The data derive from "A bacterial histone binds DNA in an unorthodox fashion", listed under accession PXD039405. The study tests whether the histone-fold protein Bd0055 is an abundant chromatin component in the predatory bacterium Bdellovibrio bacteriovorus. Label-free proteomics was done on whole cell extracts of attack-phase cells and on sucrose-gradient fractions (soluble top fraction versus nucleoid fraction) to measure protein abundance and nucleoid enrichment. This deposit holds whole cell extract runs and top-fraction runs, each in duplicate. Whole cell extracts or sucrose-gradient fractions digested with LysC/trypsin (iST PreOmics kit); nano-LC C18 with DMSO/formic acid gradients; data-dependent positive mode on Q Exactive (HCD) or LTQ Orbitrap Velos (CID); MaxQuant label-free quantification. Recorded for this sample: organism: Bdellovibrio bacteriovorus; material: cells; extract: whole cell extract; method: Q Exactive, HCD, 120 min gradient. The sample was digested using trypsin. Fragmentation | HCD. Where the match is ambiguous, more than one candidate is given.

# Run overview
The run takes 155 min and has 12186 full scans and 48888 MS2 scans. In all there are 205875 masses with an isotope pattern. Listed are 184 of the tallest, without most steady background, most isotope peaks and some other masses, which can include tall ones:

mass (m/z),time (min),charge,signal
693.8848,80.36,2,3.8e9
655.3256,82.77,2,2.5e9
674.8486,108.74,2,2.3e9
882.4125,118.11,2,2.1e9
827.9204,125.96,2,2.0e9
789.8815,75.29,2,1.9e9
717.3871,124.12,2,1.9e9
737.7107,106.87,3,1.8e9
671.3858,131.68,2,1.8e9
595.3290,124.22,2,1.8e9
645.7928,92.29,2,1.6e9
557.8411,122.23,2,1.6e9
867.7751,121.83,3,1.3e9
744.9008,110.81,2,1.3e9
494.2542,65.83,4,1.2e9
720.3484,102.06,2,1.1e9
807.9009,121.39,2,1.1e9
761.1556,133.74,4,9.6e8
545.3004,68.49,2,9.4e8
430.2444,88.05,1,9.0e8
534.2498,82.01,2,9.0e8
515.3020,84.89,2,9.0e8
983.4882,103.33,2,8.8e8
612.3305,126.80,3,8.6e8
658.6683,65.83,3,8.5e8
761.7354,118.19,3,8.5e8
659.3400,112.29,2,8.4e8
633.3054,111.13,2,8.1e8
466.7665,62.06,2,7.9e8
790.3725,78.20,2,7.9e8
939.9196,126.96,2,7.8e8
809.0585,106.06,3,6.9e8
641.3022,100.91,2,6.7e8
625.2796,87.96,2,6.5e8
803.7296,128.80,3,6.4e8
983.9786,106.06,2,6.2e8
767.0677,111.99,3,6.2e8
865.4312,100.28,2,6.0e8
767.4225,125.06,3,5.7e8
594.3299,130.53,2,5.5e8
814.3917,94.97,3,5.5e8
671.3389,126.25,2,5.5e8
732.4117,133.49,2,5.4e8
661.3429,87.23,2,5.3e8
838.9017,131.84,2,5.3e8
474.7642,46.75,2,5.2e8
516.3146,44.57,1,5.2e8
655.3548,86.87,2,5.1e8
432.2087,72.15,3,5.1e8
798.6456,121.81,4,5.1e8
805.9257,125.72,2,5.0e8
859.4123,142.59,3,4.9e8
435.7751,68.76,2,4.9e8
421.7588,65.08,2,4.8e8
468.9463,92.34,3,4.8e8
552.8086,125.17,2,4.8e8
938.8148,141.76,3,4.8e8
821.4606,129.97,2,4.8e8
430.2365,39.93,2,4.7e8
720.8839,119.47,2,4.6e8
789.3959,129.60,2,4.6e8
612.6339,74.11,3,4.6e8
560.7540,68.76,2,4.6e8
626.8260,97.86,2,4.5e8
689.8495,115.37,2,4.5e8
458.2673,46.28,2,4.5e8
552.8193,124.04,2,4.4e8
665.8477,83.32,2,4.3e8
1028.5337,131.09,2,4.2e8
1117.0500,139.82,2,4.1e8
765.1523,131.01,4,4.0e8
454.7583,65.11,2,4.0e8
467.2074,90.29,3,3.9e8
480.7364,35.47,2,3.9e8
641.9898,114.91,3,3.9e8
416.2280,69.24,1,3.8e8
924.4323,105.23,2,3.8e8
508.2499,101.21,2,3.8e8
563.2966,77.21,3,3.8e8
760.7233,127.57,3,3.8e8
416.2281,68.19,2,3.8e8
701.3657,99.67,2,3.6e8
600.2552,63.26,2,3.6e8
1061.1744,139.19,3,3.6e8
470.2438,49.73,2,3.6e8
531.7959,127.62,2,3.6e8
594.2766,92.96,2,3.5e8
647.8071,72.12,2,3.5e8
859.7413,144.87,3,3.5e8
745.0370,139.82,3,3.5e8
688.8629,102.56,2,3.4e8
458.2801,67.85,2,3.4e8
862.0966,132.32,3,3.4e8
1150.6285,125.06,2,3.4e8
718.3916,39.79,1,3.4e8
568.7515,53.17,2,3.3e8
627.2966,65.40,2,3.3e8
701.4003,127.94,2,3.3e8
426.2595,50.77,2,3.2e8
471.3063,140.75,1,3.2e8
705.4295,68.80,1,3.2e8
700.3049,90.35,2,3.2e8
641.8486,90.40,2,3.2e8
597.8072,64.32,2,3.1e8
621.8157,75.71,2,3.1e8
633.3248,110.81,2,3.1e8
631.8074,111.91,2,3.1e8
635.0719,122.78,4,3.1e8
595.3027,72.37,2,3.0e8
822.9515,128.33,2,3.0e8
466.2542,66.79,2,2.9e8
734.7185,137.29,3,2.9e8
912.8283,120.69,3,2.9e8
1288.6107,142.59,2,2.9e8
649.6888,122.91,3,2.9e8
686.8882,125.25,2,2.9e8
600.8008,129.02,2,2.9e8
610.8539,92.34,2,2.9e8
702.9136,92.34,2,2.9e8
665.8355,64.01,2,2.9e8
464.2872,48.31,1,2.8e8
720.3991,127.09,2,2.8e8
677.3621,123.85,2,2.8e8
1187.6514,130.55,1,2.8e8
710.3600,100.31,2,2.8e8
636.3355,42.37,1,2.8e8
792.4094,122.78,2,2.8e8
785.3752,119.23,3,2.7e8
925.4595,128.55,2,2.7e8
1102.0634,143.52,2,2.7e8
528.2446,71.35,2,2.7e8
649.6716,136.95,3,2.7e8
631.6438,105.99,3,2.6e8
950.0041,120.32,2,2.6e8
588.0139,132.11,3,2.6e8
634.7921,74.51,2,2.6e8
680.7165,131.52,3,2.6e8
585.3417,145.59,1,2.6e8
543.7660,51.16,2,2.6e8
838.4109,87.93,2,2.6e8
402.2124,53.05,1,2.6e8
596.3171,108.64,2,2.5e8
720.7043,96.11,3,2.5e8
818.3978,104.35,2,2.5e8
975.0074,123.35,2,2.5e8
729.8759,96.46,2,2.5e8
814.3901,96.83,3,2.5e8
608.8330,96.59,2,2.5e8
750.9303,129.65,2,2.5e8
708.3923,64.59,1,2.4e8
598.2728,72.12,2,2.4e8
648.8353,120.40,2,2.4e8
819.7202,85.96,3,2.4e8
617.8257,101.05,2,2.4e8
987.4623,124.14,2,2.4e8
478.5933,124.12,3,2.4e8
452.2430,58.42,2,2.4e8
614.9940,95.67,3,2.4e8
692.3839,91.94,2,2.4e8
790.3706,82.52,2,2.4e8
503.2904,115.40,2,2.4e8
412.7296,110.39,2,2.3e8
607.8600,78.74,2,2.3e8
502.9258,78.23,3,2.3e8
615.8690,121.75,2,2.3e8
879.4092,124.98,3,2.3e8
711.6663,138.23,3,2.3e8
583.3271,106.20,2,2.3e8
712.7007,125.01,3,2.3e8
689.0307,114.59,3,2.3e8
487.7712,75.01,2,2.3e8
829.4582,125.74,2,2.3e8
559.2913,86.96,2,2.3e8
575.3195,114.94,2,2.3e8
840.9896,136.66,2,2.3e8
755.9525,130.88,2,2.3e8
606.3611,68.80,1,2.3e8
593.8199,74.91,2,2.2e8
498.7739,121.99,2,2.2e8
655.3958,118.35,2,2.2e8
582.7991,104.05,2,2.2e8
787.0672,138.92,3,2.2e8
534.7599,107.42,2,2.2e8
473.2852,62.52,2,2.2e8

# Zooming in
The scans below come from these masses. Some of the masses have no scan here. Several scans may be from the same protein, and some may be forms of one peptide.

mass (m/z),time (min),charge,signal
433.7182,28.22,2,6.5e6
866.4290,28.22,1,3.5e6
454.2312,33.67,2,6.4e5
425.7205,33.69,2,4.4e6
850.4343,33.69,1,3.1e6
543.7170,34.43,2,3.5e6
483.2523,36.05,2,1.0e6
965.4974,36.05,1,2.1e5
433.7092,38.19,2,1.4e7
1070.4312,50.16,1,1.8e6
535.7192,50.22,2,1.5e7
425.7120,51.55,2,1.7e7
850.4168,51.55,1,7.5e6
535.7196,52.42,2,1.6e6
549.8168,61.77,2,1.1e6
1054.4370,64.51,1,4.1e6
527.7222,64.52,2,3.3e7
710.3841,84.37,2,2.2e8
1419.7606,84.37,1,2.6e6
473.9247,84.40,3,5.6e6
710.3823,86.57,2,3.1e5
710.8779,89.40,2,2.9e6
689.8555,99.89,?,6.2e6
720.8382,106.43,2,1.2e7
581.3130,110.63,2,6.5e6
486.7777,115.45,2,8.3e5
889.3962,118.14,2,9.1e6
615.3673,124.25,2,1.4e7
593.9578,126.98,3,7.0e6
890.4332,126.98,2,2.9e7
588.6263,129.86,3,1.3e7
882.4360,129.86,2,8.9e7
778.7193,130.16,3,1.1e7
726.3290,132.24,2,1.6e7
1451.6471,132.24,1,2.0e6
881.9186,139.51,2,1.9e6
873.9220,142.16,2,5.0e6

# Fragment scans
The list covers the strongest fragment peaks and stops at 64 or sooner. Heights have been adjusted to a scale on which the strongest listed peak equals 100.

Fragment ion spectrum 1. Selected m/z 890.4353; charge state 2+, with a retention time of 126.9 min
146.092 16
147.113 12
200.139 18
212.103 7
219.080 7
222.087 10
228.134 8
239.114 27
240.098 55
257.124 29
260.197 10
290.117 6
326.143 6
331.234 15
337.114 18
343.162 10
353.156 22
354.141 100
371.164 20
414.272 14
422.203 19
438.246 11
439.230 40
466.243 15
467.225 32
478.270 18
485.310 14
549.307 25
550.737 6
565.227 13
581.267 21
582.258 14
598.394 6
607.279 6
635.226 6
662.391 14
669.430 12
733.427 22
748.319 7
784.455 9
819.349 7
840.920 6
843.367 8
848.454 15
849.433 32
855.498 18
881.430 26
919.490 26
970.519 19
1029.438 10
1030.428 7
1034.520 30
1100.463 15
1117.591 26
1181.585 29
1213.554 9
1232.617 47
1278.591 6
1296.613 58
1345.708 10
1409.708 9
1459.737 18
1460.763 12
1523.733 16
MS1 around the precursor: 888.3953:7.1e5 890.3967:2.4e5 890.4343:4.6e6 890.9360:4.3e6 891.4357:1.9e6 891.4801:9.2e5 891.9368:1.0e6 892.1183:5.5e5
Leading candidate: QQNIDFDADALAM[+15.9949]ALK (prob. 99%)
Explained peaks: 147.113: y_1; 200.139: int NI-CO; 219.080: int AM[+15.9949]; 228.134: int NI; 239.114: b_2-H2O; 240.098: b_2-NH3; 257.124: b_2; 260.197: y_2; 290.117: int AM[+15.9949]A; 331.234: y_3; 343.162: int NID; 353.156: b_3-H2O; 354.141: b_3-NH3; 371.164: b_3; 414.272: y_4-CH4SO; 466.243: b_4-H2O; 467.225: b_4-NH3; 478.270: y_4; 485.310: y_5-CH4SO; 549.307: y_5; 581.267: b_5-H2O; 582.258: b_5-NH3; 598.394: y_6-CH4SO; 662.391: y_6; 669.430: y_7-CH4SO; 733.427: y_7; 784.455: y_8-CH4SO; 843.367: b_7-H2O; 848.454: y_8; 855.498: y_9-CH4SO; 881.430: prec-H2O²⁺; 919.490: y_9; 970.519: y_10-CH4SO; 1034.520: y_10; 1100.463: b_10-H2O; 1117.591: y_11-CH4SO; 1181.585: y_11; 1213.554: b_11-H2O; 1232.617: y_12-CH4SO; 1296.613: y_12; 1345.708: y_13-CH4SO; 1409.708: y_13; 1459.737: y_14-CH4SO; 1523.733: y_14

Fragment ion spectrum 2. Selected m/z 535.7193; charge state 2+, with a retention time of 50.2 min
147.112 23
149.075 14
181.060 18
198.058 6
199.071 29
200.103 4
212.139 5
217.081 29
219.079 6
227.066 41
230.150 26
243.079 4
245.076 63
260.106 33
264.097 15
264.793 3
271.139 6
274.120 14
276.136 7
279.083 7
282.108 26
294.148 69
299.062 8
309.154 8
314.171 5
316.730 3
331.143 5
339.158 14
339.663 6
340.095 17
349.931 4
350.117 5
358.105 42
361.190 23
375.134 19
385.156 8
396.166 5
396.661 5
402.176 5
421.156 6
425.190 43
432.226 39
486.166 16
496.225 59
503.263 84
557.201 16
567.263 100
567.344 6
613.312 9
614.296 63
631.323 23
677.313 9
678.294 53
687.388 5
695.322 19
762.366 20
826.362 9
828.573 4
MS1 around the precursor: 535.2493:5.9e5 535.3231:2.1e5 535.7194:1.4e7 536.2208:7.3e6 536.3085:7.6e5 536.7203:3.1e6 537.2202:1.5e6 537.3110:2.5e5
Leading candidate: EDMQAAMM[+15.9949]K (prob. 95%)
Explained peaks: 147.112: y_1; 200.103: int QA; 217.081: a_2; 227.066: b_2-H2O; 230.150: y_2-CH4SO; 245.076: b_2; 260.106: int MQ; 271.139: int QAA; 274.120: int AAM; 276.136: y_2-H2O; 279.083: int MM[+15.9949]; 294.148: y_2; 331.143: int MQA; 350.117: int AMM[+15.9949]; 358.105: b_3-H2O; 361.190: y_3-CH4SO; 375.134: int DMQ; 421.156: int AAMM[+15.9949]; 425.190: y_3; 432.226: y_4-CH4SO; 486.166: b_4-H2O; 496.225: y_4; 503.263: y_5-CH4SO; 557.201: b_5-H2O; 567.263: y_5; 631.323: y_6-CH4SO; 678.294: y_6-NH3; 695.322: y_6; 762.366: y_7-CH4SO; 826.362: y_7

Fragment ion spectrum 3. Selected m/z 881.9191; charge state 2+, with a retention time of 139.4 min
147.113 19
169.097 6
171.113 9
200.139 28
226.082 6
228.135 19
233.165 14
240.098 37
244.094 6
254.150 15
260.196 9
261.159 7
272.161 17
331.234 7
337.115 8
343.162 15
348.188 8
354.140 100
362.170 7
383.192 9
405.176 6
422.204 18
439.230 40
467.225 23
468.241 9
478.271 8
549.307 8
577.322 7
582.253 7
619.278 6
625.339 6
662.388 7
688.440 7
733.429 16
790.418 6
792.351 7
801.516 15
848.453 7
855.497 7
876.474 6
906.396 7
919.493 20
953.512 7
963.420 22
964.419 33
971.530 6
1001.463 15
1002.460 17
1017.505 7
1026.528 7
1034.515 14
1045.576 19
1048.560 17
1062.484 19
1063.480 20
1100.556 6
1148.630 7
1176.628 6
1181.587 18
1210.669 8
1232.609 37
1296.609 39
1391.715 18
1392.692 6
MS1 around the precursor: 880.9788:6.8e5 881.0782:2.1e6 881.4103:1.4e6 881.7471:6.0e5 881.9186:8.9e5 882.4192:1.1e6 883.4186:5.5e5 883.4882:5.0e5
Relative to scan 1, the neutral mass is about 17.03 Da lighter. Recurring here: scan 1's y_5, y_6, y_7, y_8, y_9, y_10, y_11 and y_12. Shifted by that mass: that scan's b_2 to 240.098, b_3 to 354.140.
Leading candidate: [-17.0265]-QQNIDFDADALAM[+15.9949]ALK (prob. 99%)
Explained peaks: 147.113: y_1; 240.098: b_2; 260.196: y_2; 331.234: y_3; 337.115: b_3-NH3; 343.162: int NID; 354.140: b_3; 439.230: a_4; 467.225: b_4; 478.271: y_4; 549.307: y_5; 582.253: b_5; 662.388: y_6; 733.429: y_7; 848.453: y_8; 855.497: y_9-CH4SO; 919.493: y_9; 1017.505: y_10-NH3; 1034.515: y_10; 1181.587: y_11; 1232.609: y_12-CH4SO; 1296.609: y_12

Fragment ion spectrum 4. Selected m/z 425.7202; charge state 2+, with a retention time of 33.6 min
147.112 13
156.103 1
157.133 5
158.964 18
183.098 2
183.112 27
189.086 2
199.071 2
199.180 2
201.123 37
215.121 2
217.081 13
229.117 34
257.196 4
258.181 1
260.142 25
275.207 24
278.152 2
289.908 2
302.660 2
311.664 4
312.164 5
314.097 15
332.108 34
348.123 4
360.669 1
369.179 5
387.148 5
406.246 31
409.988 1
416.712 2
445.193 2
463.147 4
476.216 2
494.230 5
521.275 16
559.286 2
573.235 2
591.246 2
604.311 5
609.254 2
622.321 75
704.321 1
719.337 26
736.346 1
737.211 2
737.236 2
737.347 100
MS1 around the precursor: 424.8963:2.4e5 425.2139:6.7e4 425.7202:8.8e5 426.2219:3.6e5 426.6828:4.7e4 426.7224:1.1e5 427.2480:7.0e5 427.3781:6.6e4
Leading candidate: LDTDMKK (prob. 99%)
Explained peaks: 147.112: y_1; 189.086: int DT-CO; 199.071: int DT-H2O; 201.123: a_2; 217.081: int DT; 229.117: b_2; 257.196: y_2-H2O; 258.181: y_2-NH3; 260.142: int MK; 275.207: y_2; 302.660: y_5-H2O²⁺; 311.664: y_5²⁺; 314.097: int DTD-H2O; 332.108: int DTD; 348.123: int TDM; 360.669: y_6-NH3²⁺; 369.179: y_6²⁺; 406.246: y_3; 416.712: prec-H2O²⁺; 445.193: b_4; 463.147: int DTDM; 476.216: int TDMK; 521.275: y_4; 604.311: y_5-H2O; 622.321: y_5; 704.321: b_6; 719.337: y_6-H2O; 737.347: y_6

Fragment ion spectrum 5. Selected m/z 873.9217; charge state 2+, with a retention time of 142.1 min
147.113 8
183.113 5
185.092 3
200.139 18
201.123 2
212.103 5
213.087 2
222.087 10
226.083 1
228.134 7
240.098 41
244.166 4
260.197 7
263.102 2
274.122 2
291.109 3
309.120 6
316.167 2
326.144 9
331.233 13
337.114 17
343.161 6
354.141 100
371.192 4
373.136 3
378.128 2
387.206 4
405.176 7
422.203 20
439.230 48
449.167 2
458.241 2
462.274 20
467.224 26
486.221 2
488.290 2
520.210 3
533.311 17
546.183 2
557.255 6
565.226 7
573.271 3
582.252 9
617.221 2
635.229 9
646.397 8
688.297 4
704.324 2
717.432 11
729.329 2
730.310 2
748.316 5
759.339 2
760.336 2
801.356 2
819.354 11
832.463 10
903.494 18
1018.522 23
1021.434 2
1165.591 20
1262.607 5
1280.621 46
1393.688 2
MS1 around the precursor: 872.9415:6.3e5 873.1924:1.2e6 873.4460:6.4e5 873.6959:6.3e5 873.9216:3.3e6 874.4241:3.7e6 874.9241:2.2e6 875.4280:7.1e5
Compared with scan 3, the neutral mass is about 15.99 Da lighter. The peaks in common include scan 3's b_2, b_3, b_4, b_5, y_1, y_2 and y_3. Shifted by that mass: scan 3's y_4 to 462.274, y_5 to 533.311, y_6 to 646.397, y_7 to 717.432, y_8 to 832.463.
Leading candidate: [-17.0265]-QQNIDFDADALAMALK (prob. 99%)
Explained peaks: 147.113: y_1; 200.139: int NI-CO; 212.103: a_2; 222.087: b_2-H2O; 228.134: int NI; 240.098: b_2; 260.197: y_2; 263.102: int DF; 274.122: int AMA; 316.167: int LAM; 326.144: a_3; 331.233: y_3; 337.114: b_3-NH3; 343.161: int NID; 354.141: b_3; 371.192: int ADAL; 373.136: int DADA; 378.128: int DFD; 387.206: int ALAM; 439.230: a_4; 449.167: int DFDA; 462.274: y_4; 467.224: b_4; 533.311: y_5; 565.226: b_5-NH3; 582.252: b_5; 646.397: y_6; 717.432: y_7; 832.463: y_8; 903.494: y_9; 1018.522: y_10; 1165.591: y_11; 1262.607: y_12-H2O; 1280.621: y_12

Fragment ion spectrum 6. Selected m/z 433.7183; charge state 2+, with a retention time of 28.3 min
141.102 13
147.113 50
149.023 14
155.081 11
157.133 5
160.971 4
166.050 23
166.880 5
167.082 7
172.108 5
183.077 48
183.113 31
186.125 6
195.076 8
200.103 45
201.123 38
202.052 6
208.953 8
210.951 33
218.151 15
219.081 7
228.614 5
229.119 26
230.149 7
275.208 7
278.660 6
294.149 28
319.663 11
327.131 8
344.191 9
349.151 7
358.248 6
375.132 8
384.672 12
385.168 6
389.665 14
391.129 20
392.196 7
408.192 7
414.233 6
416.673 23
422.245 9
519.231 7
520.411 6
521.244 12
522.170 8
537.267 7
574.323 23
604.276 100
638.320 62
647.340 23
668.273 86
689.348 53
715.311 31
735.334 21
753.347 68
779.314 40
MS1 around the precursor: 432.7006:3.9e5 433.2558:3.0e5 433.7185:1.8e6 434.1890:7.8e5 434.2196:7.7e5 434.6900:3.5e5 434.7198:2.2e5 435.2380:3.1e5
Compared with scan 4, the neutral mass is about 16.00 Da heavier. Recurring here: that scan's b_2, y_1 and y_2. Shifted by that mass, divided by the ion's charge: scan 4's y_3 to 422.245, y_4 to 537.267, y_5 to 638.320, y_5²⁺ to 319.663, y_6 to 753.347.
Leading candidate: LDTDM[+15.9949]KK (prob. 99%)
Explained peaks: 147.113: y_1; 201.123: a_2; 229.119: b_2; 275.208: y_2; 319.663: y_5²⁺; 358.248: y_3-CH4SO; 422.245: y_3; 537.267: y_4; 574.323: y_5-CH4SO; 638.320: y_5; 689.348: y_6-CH4SO; 735.334: y_6-H2O; 753.347: y_6

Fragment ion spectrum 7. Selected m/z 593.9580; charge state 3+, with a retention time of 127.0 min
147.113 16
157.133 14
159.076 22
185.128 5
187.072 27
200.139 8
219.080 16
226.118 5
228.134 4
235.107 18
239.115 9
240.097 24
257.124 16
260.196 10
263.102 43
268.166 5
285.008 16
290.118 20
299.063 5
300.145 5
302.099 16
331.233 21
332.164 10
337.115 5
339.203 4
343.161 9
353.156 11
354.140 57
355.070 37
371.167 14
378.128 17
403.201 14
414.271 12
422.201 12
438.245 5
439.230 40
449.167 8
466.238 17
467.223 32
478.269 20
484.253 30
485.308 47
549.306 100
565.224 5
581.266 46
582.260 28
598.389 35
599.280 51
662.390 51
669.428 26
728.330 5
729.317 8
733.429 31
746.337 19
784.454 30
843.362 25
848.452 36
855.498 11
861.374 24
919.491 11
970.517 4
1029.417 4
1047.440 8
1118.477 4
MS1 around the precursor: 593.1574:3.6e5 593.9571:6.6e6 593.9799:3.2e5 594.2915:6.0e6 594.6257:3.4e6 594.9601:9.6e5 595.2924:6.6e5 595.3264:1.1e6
Same neutral mass as scan 1, in a different charge state and at about the same time. Recurring here: scan 1's y_2, y_3, y_4, y_5, y_6, y_7, y_8 and y_9.
Leading candidate: QQNIDFDADALAM[+15.9949]ALK (prob. 99%)
Explained peaks: 147.113: y_1; 157.133: int AL-CO; 159.076: int DA-CO; 185.128: int AL; 187.072: int DA; 200.139: int NI-CO; 219.080: int AM[+15.9949]; 228.134: int NI; 235.107: int DF-CO; 239.115: b_2-H2O; 240.097: b_2-NH3; 257.124: b_2; 260.196: y_2; 263.102: int DF; 290.118: int AM[+15.9949]A; 302.099: int DAD; 331.233: y_3; 332.164: int LAM[+15.9949]; 343.161: int NID; 353.156: b_3-H2O; 354.140: b_3-NH3; 371.167: b_3; 378.128: int DFD; 403.201: int ALAM[+15.9949]; 414.271: y_4-CH4SO; 449.167: int DFDA; 466.238: b_4-H2O; 467.223: b_4-NH3; 478.269: y_4; 484.253: b_4; 485.308: y_5-CH4SO; 549.306: y_5; 581.266: b_5-H2O; 598.389: y_6-CH4SO; 599.280: b_5; 662.390: y_6; 669.428: y_7-CH4SO; 728.330: b_6-H2O; 729.317: b_6-NH3; 733.429: y_7; 784.454: y_8-CH4SO; 843.362: b_7-H2O; 848.452: y_8; 855.498: y_9-CH4SO; 861.374: b_7; 919.491: y_9; 970.517: y_10-CH4SO; 1047.440: b_9; 1118.477: b_10

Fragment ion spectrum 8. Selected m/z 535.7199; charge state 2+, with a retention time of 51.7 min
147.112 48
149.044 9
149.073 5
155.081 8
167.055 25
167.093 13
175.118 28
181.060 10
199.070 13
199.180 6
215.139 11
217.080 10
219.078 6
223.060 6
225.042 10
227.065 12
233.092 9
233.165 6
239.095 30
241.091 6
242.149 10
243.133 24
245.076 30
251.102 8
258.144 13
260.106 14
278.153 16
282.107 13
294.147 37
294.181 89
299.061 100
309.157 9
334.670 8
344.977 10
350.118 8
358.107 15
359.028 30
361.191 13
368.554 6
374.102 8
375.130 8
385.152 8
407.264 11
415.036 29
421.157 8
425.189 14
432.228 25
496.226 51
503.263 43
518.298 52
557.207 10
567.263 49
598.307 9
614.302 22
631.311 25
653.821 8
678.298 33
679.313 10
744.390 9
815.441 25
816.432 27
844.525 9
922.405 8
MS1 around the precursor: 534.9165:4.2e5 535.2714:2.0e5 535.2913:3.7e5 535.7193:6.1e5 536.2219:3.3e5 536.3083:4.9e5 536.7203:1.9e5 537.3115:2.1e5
The same precursor as scan 2, but 2 min later. A modification may sit on another residue here, which would move the fragments between the two sites. The peaks in common include that scan's b_2, y_1, y_3, y_4 and y_5.
Leading candidate: EDMQAAM[+15.9949]MK (prob. 60%); or EDMQAAMM[+15.9949]K (prob. 40%)
Explained peaks, taking the likeliest candidate: 147.112: y_1; 217.080: a_2; 227.065: b_2-H2O; 245.076: b_2; 278.153: y_2; 350.118: int AM[+15.9949]M; 358.107: b_3-H2O; 361.191: y_3-CH4SO; 375.130: int DMQ; 421.157: int AAM[+15.9949]M; 425.189: y_3; 432.228: y_4-CH4SO; 496.226: y_4; 503.263: y_5-CH4SO; 557.207: b_5-H2O; 567.263: y_5; 678.298: y_6-NH3

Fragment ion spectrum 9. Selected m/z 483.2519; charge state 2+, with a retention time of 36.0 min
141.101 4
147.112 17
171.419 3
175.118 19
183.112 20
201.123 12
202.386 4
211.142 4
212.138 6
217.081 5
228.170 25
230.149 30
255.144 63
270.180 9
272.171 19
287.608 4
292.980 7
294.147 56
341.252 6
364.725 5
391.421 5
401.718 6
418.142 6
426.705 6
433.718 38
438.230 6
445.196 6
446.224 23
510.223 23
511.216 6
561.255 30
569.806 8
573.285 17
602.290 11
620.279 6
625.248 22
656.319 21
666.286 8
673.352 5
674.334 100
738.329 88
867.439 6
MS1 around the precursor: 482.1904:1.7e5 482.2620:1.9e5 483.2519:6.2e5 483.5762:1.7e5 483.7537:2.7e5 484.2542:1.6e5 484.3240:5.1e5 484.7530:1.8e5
Leading candidate: VKLDTDM[+15.9949]K (prob. 99%)
Explained peaks: 147.112: y_1; 211.142: b_2-NH3; 228.170: b_2; 230.149: y_2-CH4SO; 294.147: y_2; 341.252: b_3; 401.718: y_7-CH4SO²⁺; 433.718: y_7²⁺; 446.224: y_4-CH4SO; 510.223: y_4; 625.248: y_5; 674.334: y_6-CH4SO; 738.329: y_6

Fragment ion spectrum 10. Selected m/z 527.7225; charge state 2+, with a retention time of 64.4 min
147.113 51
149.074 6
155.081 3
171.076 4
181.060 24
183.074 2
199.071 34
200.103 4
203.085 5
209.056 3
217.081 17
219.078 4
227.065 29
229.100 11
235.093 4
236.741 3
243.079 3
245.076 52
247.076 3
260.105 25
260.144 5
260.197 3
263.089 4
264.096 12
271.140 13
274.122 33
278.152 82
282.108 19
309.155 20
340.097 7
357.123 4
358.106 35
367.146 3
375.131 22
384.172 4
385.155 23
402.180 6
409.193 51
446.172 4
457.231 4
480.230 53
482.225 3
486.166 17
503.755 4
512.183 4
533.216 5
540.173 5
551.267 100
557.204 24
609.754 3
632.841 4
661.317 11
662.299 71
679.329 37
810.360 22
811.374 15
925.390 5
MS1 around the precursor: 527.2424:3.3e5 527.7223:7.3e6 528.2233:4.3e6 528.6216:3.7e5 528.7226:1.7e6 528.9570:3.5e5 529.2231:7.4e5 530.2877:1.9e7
Relative to scan 2, this peptide measures about 15.99 Da lighter. Recurring here: scan 2's b_2 and y_1. Shifted by that mass: that scan's y_2 to 278.152, y_3 to 409.193, y_4 to 480.230, y_5 to 551.267, y_6 to 679.329.
Leading candidate: EDMQAAMMK (prob. 99%)
Explained peaks: 147.113: y_1; 200.103: int QA; 203.085: int AM; 217.081: a_2; 219.078: int DM-CO; 227.065: b_2-H2O; 235.093: int MM-CO; 245.076: b_2; 247.076: int DM; 260.105: int MQ; 260.144: y_2-H2O; 263.089: int MM; 271.140: int QAA; 274.122: int AAM; 278.152: y_2; 358.106: b_3-H2O; 375.131: int DMQ; 402.180: int MQAA; 409.193: y_3; 446.172: int DMQA; 480.230: y_4; 486.166: b_4-H2O; 551.267: y_5; 557.204: b_5-H2O; 662.299: y_6-NH3; 679.329: y_6; 810.360: y_7; 925.390: y_8

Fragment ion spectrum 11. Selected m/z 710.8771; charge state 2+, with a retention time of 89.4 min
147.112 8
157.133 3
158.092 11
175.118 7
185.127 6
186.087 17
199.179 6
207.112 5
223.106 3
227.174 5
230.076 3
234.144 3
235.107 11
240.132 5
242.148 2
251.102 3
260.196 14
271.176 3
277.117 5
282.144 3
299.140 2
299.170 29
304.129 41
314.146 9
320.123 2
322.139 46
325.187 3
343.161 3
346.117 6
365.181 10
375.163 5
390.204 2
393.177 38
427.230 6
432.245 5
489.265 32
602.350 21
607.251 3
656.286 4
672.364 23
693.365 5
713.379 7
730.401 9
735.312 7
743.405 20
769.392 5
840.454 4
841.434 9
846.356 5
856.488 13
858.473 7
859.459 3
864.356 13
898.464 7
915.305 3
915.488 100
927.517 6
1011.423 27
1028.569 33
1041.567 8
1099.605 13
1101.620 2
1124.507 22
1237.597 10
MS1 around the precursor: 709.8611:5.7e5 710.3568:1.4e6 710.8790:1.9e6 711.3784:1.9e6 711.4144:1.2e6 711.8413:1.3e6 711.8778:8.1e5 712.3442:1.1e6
Leading candidate: ASYAIGQQIGGN[+0.9840]LK (prob. 98%)
Explained peaks: 147.112: y_1; 157.133: int AI-CO; 158.092: int GQ-CO; 185.127: int AI; 186.087: int GQ; 207.112: int YA-CO; 223.106: int SY-CO; 230.076: int GGN[+0.9840]; 235.107: int YA; 242.148: int QI; 251.102: int SY; 260.196: y_2; 299.170: int IGQ; 304.129: b_3-H2O; 314.146: int GQQ; 322.139: b_3; 343.161: int IGGN[+0.9840]; 365.181: a_4; 375.163: b_4-H2O; 393.177: b_4; 427.230: int IGQQ; 432.245: y_4; 489.265: y_5; 602.350: y_6; 713.379: y_7-NH3; 730.401: y_7; 841.434: y_8-NH3; 858.473: y_8; 898.464: y_9-NH3; 915.488: y_9; 1028.569: y_10; 1099.605: y_11

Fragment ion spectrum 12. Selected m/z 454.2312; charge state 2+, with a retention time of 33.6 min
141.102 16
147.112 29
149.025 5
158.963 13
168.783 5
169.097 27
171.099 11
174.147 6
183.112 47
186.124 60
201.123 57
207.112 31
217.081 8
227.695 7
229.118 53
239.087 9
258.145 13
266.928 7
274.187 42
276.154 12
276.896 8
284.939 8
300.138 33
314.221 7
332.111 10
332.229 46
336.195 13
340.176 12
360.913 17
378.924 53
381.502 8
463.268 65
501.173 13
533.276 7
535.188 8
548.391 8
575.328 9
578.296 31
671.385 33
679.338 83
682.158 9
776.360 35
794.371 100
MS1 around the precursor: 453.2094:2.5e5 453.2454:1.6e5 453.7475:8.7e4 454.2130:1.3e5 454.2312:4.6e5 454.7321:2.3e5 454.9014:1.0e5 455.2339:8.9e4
Relative to scan 4, this peptide measures about 57.02 Da heavier. The peaks in common include that scan's b_2 and y_1. Shifted by that mass, divided by the ion's charge: that scan's y_2 to 332.229, y_3 to 463.268, y_4 to 578.296, y_5 to 679.338, y_5²⁺ to 340.176.
Leading candidate: LDTDMK[+57.0215]K (prob. 75%); or something else (prob. 25%)
Explained peaks: 147.112: y_1; 201.123: a_2; 217.081: int DT; 229.118: b_2; 332.111: int DTD; 332.229: y_2; 340.176: y_5²⁺; 463.268: y_3; 578.296: y_4; 679.338: y_5; 776.360: y_6-H2O; 794.371: y_6

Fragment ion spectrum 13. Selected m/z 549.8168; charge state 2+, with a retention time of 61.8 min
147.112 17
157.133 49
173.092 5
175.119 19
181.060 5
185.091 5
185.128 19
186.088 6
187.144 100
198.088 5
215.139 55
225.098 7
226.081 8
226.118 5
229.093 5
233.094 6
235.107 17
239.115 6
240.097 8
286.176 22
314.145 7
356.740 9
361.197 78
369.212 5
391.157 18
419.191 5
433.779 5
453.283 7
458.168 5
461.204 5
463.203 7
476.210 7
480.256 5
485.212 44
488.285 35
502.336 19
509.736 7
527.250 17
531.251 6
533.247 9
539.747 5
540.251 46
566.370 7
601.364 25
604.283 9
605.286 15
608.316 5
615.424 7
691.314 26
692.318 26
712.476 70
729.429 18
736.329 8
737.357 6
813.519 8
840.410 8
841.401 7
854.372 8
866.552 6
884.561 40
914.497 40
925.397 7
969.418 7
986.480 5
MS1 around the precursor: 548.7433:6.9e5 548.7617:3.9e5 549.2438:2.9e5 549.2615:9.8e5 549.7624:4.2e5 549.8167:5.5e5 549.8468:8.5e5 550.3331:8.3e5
Leading candidate: AIGQQIGGNLK (prob. 99%)
Explained peaks: 147.112: y_1; 157.133: a_2; 185.128: b_2; 480.256: b_5-H2O; 488.285: y_5; 601.364: y_6; 729.429: y_7; 914.497: y_9

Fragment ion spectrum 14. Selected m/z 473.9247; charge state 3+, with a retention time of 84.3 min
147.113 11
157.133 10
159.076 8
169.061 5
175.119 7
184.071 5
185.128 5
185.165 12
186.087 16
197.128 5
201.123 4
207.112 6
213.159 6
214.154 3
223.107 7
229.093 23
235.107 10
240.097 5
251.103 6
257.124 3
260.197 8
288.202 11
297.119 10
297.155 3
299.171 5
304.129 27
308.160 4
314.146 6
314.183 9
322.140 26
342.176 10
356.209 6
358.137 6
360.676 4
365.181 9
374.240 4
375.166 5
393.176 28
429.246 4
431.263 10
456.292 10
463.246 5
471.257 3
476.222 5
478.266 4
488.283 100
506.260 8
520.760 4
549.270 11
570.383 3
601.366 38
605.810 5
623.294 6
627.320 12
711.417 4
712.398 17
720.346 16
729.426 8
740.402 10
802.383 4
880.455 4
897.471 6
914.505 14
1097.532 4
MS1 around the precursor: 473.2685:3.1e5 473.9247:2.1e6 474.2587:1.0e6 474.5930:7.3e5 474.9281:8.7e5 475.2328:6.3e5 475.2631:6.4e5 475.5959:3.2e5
Relative to scan 11, the neutral mass is about 0.99 Da lighter. Shared peaks include that scan's b_3, b_4, y_1 and y_2. Shifted by that mass: that scan's y_4 to 431.263, y_5 to 488.283, y_6 to 601.366, y_7 to 729.426, y_9 to 914.505.
Leading candidate: ASYAIGQQIGGNLK (prob. 99%)
Explained peaks: 147.113: y_1; 157.133: int AI-CO; 159.076: b_2; 185.128: int AI; 186.087: int GQ; 207.112: int YA-CO; 223.107: int SY-CO; 229.093: int GGN; 235.107: int YA; 251.103: int SY; 257.124: int QQ; 260.197: y_2; 299.171: int IGQ; 304.129: b_3-H2O; 314.146: int GQQ; 322.140: b_3; 342.176: int IGGN; 365.181: a_4; 374.240: y_3; 375.166: b_4-H2O; 393.176: b_4; 429.246: y_8²⁺; 431.263: y_4; 471.257: y_5-NH3; 478.266: a_5; 488.283: y_5; 506.260: b_5; 601.366: y_6; 712.398: y_7-NH3; 729.426: y_7; 897.471: y_9-NH3; 914.505: y_9

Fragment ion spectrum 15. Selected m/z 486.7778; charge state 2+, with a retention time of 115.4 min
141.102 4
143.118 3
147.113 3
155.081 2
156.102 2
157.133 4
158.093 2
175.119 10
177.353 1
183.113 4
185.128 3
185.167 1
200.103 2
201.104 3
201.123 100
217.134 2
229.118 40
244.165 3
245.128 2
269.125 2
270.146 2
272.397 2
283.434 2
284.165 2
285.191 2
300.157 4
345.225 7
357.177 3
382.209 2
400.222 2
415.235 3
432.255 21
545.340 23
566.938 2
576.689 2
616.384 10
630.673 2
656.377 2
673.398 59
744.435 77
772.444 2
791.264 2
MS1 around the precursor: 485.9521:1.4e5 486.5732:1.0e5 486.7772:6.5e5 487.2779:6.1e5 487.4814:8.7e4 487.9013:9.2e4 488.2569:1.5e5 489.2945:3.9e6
Leading candidate: DLAGALSGLR (prob. 99%)
Explained peaks: 157.133: int LA-CO; 158.093: y_1-NH3; 175.119: y_1; 185.128: int LA; 200.103: int AGA; 201.123: a_2; 229.118: b_2; 300.157: b_3; 345.225: y_3; 357.177: b_4; 432.255: y_4; 545.340: y_5; 656.377: y_7-NH3; 673.398: y_7; 744.435: y_8

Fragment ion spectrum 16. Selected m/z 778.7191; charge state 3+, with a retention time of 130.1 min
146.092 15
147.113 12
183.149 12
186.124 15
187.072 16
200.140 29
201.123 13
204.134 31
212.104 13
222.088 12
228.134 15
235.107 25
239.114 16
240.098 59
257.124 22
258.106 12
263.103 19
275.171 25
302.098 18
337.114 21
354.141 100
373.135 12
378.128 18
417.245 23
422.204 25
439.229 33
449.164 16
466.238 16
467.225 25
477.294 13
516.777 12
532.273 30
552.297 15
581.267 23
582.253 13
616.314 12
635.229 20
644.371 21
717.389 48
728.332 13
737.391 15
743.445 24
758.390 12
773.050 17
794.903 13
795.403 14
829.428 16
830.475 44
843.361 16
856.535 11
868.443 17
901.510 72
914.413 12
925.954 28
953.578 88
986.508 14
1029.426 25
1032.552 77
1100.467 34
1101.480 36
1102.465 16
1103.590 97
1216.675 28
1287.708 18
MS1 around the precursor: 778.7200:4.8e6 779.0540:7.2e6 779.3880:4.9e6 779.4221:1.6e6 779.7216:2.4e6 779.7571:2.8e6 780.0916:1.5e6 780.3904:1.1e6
Against scan 1, this peptide measures about 554.28 Da heavier. Recurring here: that scan's b_2 and y_1. Shifted by that mass: that scan's y_4 to 1032.552 (y_10 here), y_5 to 1103.590 (y_11 here), y_6 to 1216.675 (y_12 here), y_7 to 1287.708 (y_13 here).
Leading candidate: QQNIDFDADALAMALK[+57.0215]DAAAGK (prob. 90%)
Explained peaks: 147.113: y_1; 186.124: y_2-H2O; 187.072: int DA; 200.140: int NI-CO; 204.134: y_2; 228.134: int NI; 235.107: int DF-CO; 239.114: b_2-H2O; 240.098: b_2-NH3; 257.124: b_2; 258.106: int ADA; 263.103: int DF; 275.171: y_3; 302.098: int DAD; 354.141: b_3-NH3; 373.135: int DADA; 378.128: int DFD; 417.245: y_5; 449.164: int DFDA; 466.238: b_4-H2O; 467.225: b_4-NH3; 516.777: y_10²⁺; 532.273: y_6; 552.297: y_11²⁺; 581.267: b_5-H2O; 582.253: b_5-NH3; 717.389: y_7; 728.332: b_6-H2O; 737.391: y_15²⁺; 773.050: prec-NH3³⁺; 794.903: y_16²⁺; 795.403: y_16²⁺ iso1; 830.475: y_8; 843.361: b_7-H2O; 868.443: y_17²⁺; 901.510: y_9; 925.954: y_18²⁺; 1029.426: b_9-H2O; 1032.552: y_10; 1100.467: b_10-H2O; 1103.590: y_11; 1216.675: y_12; 1287.708: y_13

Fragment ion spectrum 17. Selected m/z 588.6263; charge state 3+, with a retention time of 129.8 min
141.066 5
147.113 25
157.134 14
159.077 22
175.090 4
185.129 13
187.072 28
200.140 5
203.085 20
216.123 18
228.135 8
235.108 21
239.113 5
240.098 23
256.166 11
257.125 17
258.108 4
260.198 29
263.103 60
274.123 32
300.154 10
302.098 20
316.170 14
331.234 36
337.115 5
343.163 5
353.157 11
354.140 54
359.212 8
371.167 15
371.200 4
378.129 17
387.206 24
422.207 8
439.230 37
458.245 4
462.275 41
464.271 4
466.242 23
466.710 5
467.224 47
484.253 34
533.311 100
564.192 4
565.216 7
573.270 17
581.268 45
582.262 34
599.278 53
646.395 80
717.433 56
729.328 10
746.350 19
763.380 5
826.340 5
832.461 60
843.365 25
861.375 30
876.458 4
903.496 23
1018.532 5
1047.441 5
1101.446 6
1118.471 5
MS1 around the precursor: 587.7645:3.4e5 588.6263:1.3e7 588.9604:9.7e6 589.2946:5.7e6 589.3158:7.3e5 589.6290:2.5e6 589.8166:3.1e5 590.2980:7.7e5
Relative to scan 7, the neutral mass is about 16.00 Da lighter. Shared peaks include scan 7's b_4, b_5, b_7, b_9, b_10, y_1, y_2 and y_3. Moved by the same mass: that scan's y_4 to 462.275, y_5 to 533.311, y_6 to 646.395, y_7 to 717.433, y_8 to 832.461.
Leading candidate: QQNIDFDADALAMALK (prob. 99%)
Explained peaks: 147.113: y_1; 157.134: int AL-CO; 159.077: int DA-CO; 175.090: int AM-CO; 185.129: int AL; 187.072: int DA; 200.140: int NI-CO; 203.085: int AM; 228.135: int NI; 235.108: int DF-CO; 239.113: b_2-H2O; 240.098: b_2-NH3; 256.166: int ALA; 257.125: b_2; 258.108: int ADA; 260.198: y_2; 263.103: int DF; 274.123: int AMA; 300.154: int DAL; 302.098: int DAD; 316.170: int LAM; 331.234: y_3; 343.163: int NID; 353.157: b_3-H2O; 354.140: b_3-NH3; 371.167: b_3; 378.129: int DFD; 387.206: int ALAM; 462.275: y_4; 466.242: b_4-H2O; 467.224: b_4-NH3; 484.253: b_4; 533.311: y_5; 581.268: b_5-H2O; 599.278: b_5; 646.395: y_6; 717.433: y_7; 729.328: b_6-NH3; 746.350: b_6; 832.461: y_8; 843.365: b_7-H2O; 861.375: b_7; 903.496: y_9; 1018.532: y_10; 1047.441: b_9; 1101.446: b_10-NH3; 1118.471: b_10

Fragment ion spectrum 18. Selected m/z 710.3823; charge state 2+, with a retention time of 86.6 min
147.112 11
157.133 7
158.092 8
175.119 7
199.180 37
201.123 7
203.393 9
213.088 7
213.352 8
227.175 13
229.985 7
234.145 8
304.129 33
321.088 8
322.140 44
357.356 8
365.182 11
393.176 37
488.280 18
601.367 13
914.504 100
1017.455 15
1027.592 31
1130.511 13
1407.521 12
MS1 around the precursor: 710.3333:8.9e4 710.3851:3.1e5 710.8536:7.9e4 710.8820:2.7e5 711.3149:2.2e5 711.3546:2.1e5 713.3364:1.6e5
Same neutral mass as scan 14, in a different charge state, but 2 min later. The peaks in common include that scan's b_3, b_4, y_1, y_5, y_6 and y_9.
Leading candidate: ASYAIGQQIGGNLK (prob. 90%)
Explained peaks: 147.112: y_1; 304.129: b_3-H2O; 322.140: b_3; 365.182: a_4; 393.176: b_4; 488.280: y_5; 601.367: y_6; 914.504: y_9; 1027.592: y_10

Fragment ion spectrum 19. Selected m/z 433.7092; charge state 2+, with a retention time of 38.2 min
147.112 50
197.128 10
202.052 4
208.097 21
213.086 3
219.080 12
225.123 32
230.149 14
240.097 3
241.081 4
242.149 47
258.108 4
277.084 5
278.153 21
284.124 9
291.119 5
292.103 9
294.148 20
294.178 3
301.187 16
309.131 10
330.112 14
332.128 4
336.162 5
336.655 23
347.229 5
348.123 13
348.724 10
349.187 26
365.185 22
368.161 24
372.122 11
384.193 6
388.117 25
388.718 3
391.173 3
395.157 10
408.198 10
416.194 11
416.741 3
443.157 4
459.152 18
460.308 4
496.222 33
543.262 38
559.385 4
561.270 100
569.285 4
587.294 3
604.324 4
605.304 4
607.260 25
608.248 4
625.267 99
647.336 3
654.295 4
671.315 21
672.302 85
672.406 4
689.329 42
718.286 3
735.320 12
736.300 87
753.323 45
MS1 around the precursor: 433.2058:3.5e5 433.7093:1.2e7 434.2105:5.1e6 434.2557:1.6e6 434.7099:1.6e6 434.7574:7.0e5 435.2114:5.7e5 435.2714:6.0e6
Leading candidate: LQEMAM[+15.9949]K (prob. 65%); or LQEM[+15.9949]AMK (prob. 35%)
Explained peaks, taking the likeliest candidate: 147.112: y_1; 219.080: int AM[+15.9949]; 225.123: b_2-NH3; 230.149: y_2-CH4SO; 240.097: int QE-H2O; 242.149: b_2; 258.108: int QE; 294.148: y_2; 301.187: y_3-CH4SO; 332.128: int EMA; 365.185: y_3; 368.161: y_6-H2O²⁺; 496.222: y_4; 561.270: y_5-CH4SO; 607.260: y_5-H2O; 625.267: y_5; 689.329: y_6-CH4SO; 735.320: y_6-H2O; 736.300: y_6-NH3; 753.323: y_6

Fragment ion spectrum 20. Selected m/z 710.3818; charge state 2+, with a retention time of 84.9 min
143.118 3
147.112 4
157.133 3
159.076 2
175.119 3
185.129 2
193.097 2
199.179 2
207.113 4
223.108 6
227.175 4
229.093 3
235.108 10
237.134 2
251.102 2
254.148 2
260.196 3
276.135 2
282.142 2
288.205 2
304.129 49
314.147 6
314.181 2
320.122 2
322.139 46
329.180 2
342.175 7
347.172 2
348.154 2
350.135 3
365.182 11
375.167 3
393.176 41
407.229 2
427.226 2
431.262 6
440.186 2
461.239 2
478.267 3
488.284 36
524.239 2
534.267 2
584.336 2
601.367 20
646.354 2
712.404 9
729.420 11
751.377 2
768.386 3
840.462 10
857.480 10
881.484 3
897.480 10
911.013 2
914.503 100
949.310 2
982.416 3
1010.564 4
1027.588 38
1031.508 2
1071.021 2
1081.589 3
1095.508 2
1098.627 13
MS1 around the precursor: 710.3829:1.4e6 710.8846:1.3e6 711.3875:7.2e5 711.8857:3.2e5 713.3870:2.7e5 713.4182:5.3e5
The same precursor as scan 18, but 2 min earlier. The peaks in common include that scan's b_3, b_4, y_1, y_5, y_6, y_9 and y_10.
Leading candidate: ASYAIGQQIGGNLK (prob. 99%)
Explained peaks: 147.112: y_1; 157.133: int AI-CO; 159.076: b_2; 185.129: int AI; 207.113: int YA-CO; 223.108: int SY-CO; 229.093: int GGN; 235.108: int YA; 251.102: int SY; 260.196: y_2; 304.129: b_3-H2O; 314.147: int GQQ; 322.139: b_3; 342.175: int IGGN; 365.182: a_4; 375.167: b_4-H2O; 393.176: b_4; 427.226: int IGQQ; 431.262: y_4; 488.284: y_5; 584.336: y_6-NH3; 601.367: y_6; 712.404: y_7-NH3; 729.420: y_7; 840.462: y_8-NH3; 857.480: y_8; 897.480: y_9-NH3; 914.503: y_9; 1010.564: y_10-NH3; 1027.588: y_10; 1081.589: y_11-NH3; 1098.627: y_11

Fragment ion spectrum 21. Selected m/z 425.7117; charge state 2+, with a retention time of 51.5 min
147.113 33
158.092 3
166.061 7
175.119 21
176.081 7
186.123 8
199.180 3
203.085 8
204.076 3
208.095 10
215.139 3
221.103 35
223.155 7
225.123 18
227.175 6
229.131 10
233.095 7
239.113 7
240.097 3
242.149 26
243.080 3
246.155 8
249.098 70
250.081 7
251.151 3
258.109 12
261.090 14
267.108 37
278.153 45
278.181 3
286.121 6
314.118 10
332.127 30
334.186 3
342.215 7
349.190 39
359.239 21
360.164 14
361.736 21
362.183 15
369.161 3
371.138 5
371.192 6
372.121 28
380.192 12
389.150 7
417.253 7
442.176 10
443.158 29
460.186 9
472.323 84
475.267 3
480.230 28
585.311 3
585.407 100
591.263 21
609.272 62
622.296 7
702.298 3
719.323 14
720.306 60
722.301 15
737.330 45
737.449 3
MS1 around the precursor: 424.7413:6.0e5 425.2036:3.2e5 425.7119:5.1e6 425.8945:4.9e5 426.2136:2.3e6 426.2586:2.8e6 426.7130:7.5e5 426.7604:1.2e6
Leading candidate: LQEMAMK (prob. 99%)
Explained peaks: 147.113: y_1; 225.123: b_2-NH3; 242.149: b_2; 278.153: y_2; 314.118: int EMA-H2O; 332.127: int EMA; 349.190: y_3; 360.164: y_6-H2O²⁺; 371.138: int QEM-H2O; 371.192: b_3; 389.150: int QEM; 460.186: int QEMA; 480.230: y_4; 591.263: y_5-H2O; 609.272: y_5; 719.323: y_6-H2O; 720.306: y_6-NH3; 737.330: y_6
Likely also present: EHILLAR/2 at m/z 426.26, with 175.119: y_1; 246.155: y_2; 267.108: b_2; 359.239: y_3; 380.192: b_3; 472.323: y_4; 585.407: y_5

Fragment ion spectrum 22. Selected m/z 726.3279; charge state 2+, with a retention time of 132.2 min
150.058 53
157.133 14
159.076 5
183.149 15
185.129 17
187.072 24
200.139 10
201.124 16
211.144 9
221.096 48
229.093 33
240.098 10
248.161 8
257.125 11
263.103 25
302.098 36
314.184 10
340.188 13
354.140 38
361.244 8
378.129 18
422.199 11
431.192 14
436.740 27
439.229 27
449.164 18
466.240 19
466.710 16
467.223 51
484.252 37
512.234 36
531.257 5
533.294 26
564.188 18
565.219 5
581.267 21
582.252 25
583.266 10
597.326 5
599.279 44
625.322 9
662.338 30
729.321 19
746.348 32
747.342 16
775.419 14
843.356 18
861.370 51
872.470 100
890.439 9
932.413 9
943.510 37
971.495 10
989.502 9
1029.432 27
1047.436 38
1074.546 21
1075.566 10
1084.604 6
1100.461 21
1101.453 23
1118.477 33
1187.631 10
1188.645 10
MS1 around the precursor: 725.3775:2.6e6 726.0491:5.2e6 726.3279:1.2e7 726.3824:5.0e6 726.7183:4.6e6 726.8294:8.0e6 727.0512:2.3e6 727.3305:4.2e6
Compared with scan 17, the neutral mass is about 312.22 Da lighter. Recurring here: scan 17's b_2, b_4, b_5, b_6, b_7, b_9 and b_10. Moved by the same mass: that scan's y_4 to 150.058 (y_1 here), y_5 to 221.096 (y_2 here).
Leading candidate: QQNIDFDADALAM (prob. 99%)
Explained peaks: 150.058: y_1; 157.133: int AL-CO; 159.076: int DA-CO; 185.129: int AL; 187.072: int DA; 221.096: y_2; 240.098: b_2-NH3; 257.125: b_2; 263.103: int DF; 302.098: int DAD; 354.140: b_3-NH3; 378.129: int DFD; 449.164: int DFDA; 466.240: b_4-H2O; 467.223: b_4-NH3; 484.252: b_4; 581.267: b_5-H2O; 582.252: b_5-NH3; 599.279: b_5; 729.321: b_6-NH3; 746.348: b_6; 843.356: b_7-H2O; 861.370: b_7; 932.413: b_8; 1029.432: b_9-H2O; 1047.436: b_9; 1100.461: b_10-H2O; 1101.453: b_10-NH3; 1118.477: b_10

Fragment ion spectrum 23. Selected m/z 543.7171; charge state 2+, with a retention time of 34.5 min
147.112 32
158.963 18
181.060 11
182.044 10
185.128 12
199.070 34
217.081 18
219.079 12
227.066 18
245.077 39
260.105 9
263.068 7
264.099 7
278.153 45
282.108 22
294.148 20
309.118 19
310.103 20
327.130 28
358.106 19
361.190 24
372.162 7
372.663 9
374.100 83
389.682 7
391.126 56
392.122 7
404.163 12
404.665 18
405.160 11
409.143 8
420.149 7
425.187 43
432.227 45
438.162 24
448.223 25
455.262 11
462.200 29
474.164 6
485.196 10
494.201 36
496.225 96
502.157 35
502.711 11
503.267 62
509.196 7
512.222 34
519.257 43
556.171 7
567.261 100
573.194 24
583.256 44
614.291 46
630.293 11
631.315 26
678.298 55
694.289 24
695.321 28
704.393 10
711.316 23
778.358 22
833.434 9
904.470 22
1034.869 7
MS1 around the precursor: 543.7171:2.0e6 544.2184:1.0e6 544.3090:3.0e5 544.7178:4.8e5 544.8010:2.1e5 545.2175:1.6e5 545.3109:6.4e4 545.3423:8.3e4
Compared with scan 2, this peptide measures about 16.00 Da heavier. The peaks in common include that scan's b_2, y_1, y_2, y_3, y_4, y_5 and y_6.
Leading candidate: EDM[+15.9949]QAAMM[+15.9949]K (prob. 50%); or EDM[+15.9949]QAAM[+15.9949]MK (prob. 45%)
Explained peaks, taking the likeliest candidate: 147.112: y_1; 217.081: a_2; 227.066: b_2-H2O; 245.077: b_2; 294.148: y_2; 361.190: y_3-CH4SO; 374.100: b_3-H2O; 391.126: int DM[+15.9949]Q; 425.187: y_3; 432.227: y_4-CH4SO; 496.225: y_4; 502.157: b_4-H2O; 503.267: y_5-CH4SO; 567.261: y_5; 573.194: b_5-H2O; 678.298: y_6-NH3; 695.321: y_6; 778.358: y_7-CH4SO

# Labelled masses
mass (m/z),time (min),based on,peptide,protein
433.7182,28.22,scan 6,LDTDM[+15.9949]KK,fkpA
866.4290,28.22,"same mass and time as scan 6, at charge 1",LDTDM[+15.9949]KK,fkpA
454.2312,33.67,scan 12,LDTDMK[+57.0215]K (uncertain),"fkpA, if the peptide is right"
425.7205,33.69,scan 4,LDTDMKK,fkpA
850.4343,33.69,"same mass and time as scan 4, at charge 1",LDTDMKK,fkpA
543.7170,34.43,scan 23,EDM[+15.9949]QAAMM[+15.9949]K (site uncertain),fkpA
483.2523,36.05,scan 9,VKLDTDM[+15.9949]K,fkpA
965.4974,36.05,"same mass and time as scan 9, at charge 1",VKLDTDM[+15.9949]K,fkpA
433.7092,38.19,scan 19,LQEMAM[+15.9949]K (site uncertain),fkpA
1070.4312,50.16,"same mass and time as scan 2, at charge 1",EDMQAAMM[+15.9949]K,fkpA
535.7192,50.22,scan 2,EDMQAAMM[+15.9949]K,fkpA
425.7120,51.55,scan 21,LQEMAMK,fkpA
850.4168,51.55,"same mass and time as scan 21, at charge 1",LQEMAMK,fkpA
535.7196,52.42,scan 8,EDMQAAM[+15.9949]MK (site uncertain),fkpA
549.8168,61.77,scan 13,AIGQQIGGNLK,fkpA
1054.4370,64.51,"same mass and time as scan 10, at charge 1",EDMQAAMMK,fkpA
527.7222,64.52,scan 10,EDMQAAMMK,fkpA
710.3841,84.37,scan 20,ASYAIGQQIGGNLK,fkpA
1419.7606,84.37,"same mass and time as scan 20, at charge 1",ASYAIGQQIGGNLK,fkpA
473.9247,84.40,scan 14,ASYAIGQQIGGNLK,fkpA
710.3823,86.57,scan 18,ASYAIGQQIGGNLK,fkpA
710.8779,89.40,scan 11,ASYAIGQQIGGN[+0.9840]LK,fkpA
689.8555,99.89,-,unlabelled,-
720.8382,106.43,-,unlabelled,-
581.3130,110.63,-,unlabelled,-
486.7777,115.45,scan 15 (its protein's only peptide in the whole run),DLAGALSGLR,RDD domain-containing protein (Q6MLF4) (rests on one peptide)
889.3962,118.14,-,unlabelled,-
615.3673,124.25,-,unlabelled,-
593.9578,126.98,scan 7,QQNIDFDADALAM[+15.9949]ALK,fkpA
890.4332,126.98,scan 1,QQNIDFDADALAM[+15.9949]ALK,fkpA
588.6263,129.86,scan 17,QQNIDFDADALAMALK,fkpA
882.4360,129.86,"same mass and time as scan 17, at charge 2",QQNIDFDADALAMALK,fkpA
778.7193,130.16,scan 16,QQNIDFDADALAMALK[+57.0215]DAAAGK,fkpA
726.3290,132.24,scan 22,QQNIDFDADALAM,fkpA
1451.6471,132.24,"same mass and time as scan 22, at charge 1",QQNIDFDADALAM,fkpA
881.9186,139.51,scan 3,[-17.0265]-QQNIDFDADALAM[+15.9949]ALK,fkpA
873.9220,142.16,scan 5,[-17.0265]-QQNIDFDADALAMALK,fkpA

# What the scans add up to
- Scans 1, 2, 3, 4, 5, 6, 7, 8, 9, 10, 11, 13, 14, 16, 17, 18, 19, 20, 21, 22 and 23: 9 peptides of Peptidyl-prolyl cis-trans isomerase (fkpA, Q6MK44). These scans cover residues 24-68 and 74-89 of its 231 residues. Scan 12 may belong here too.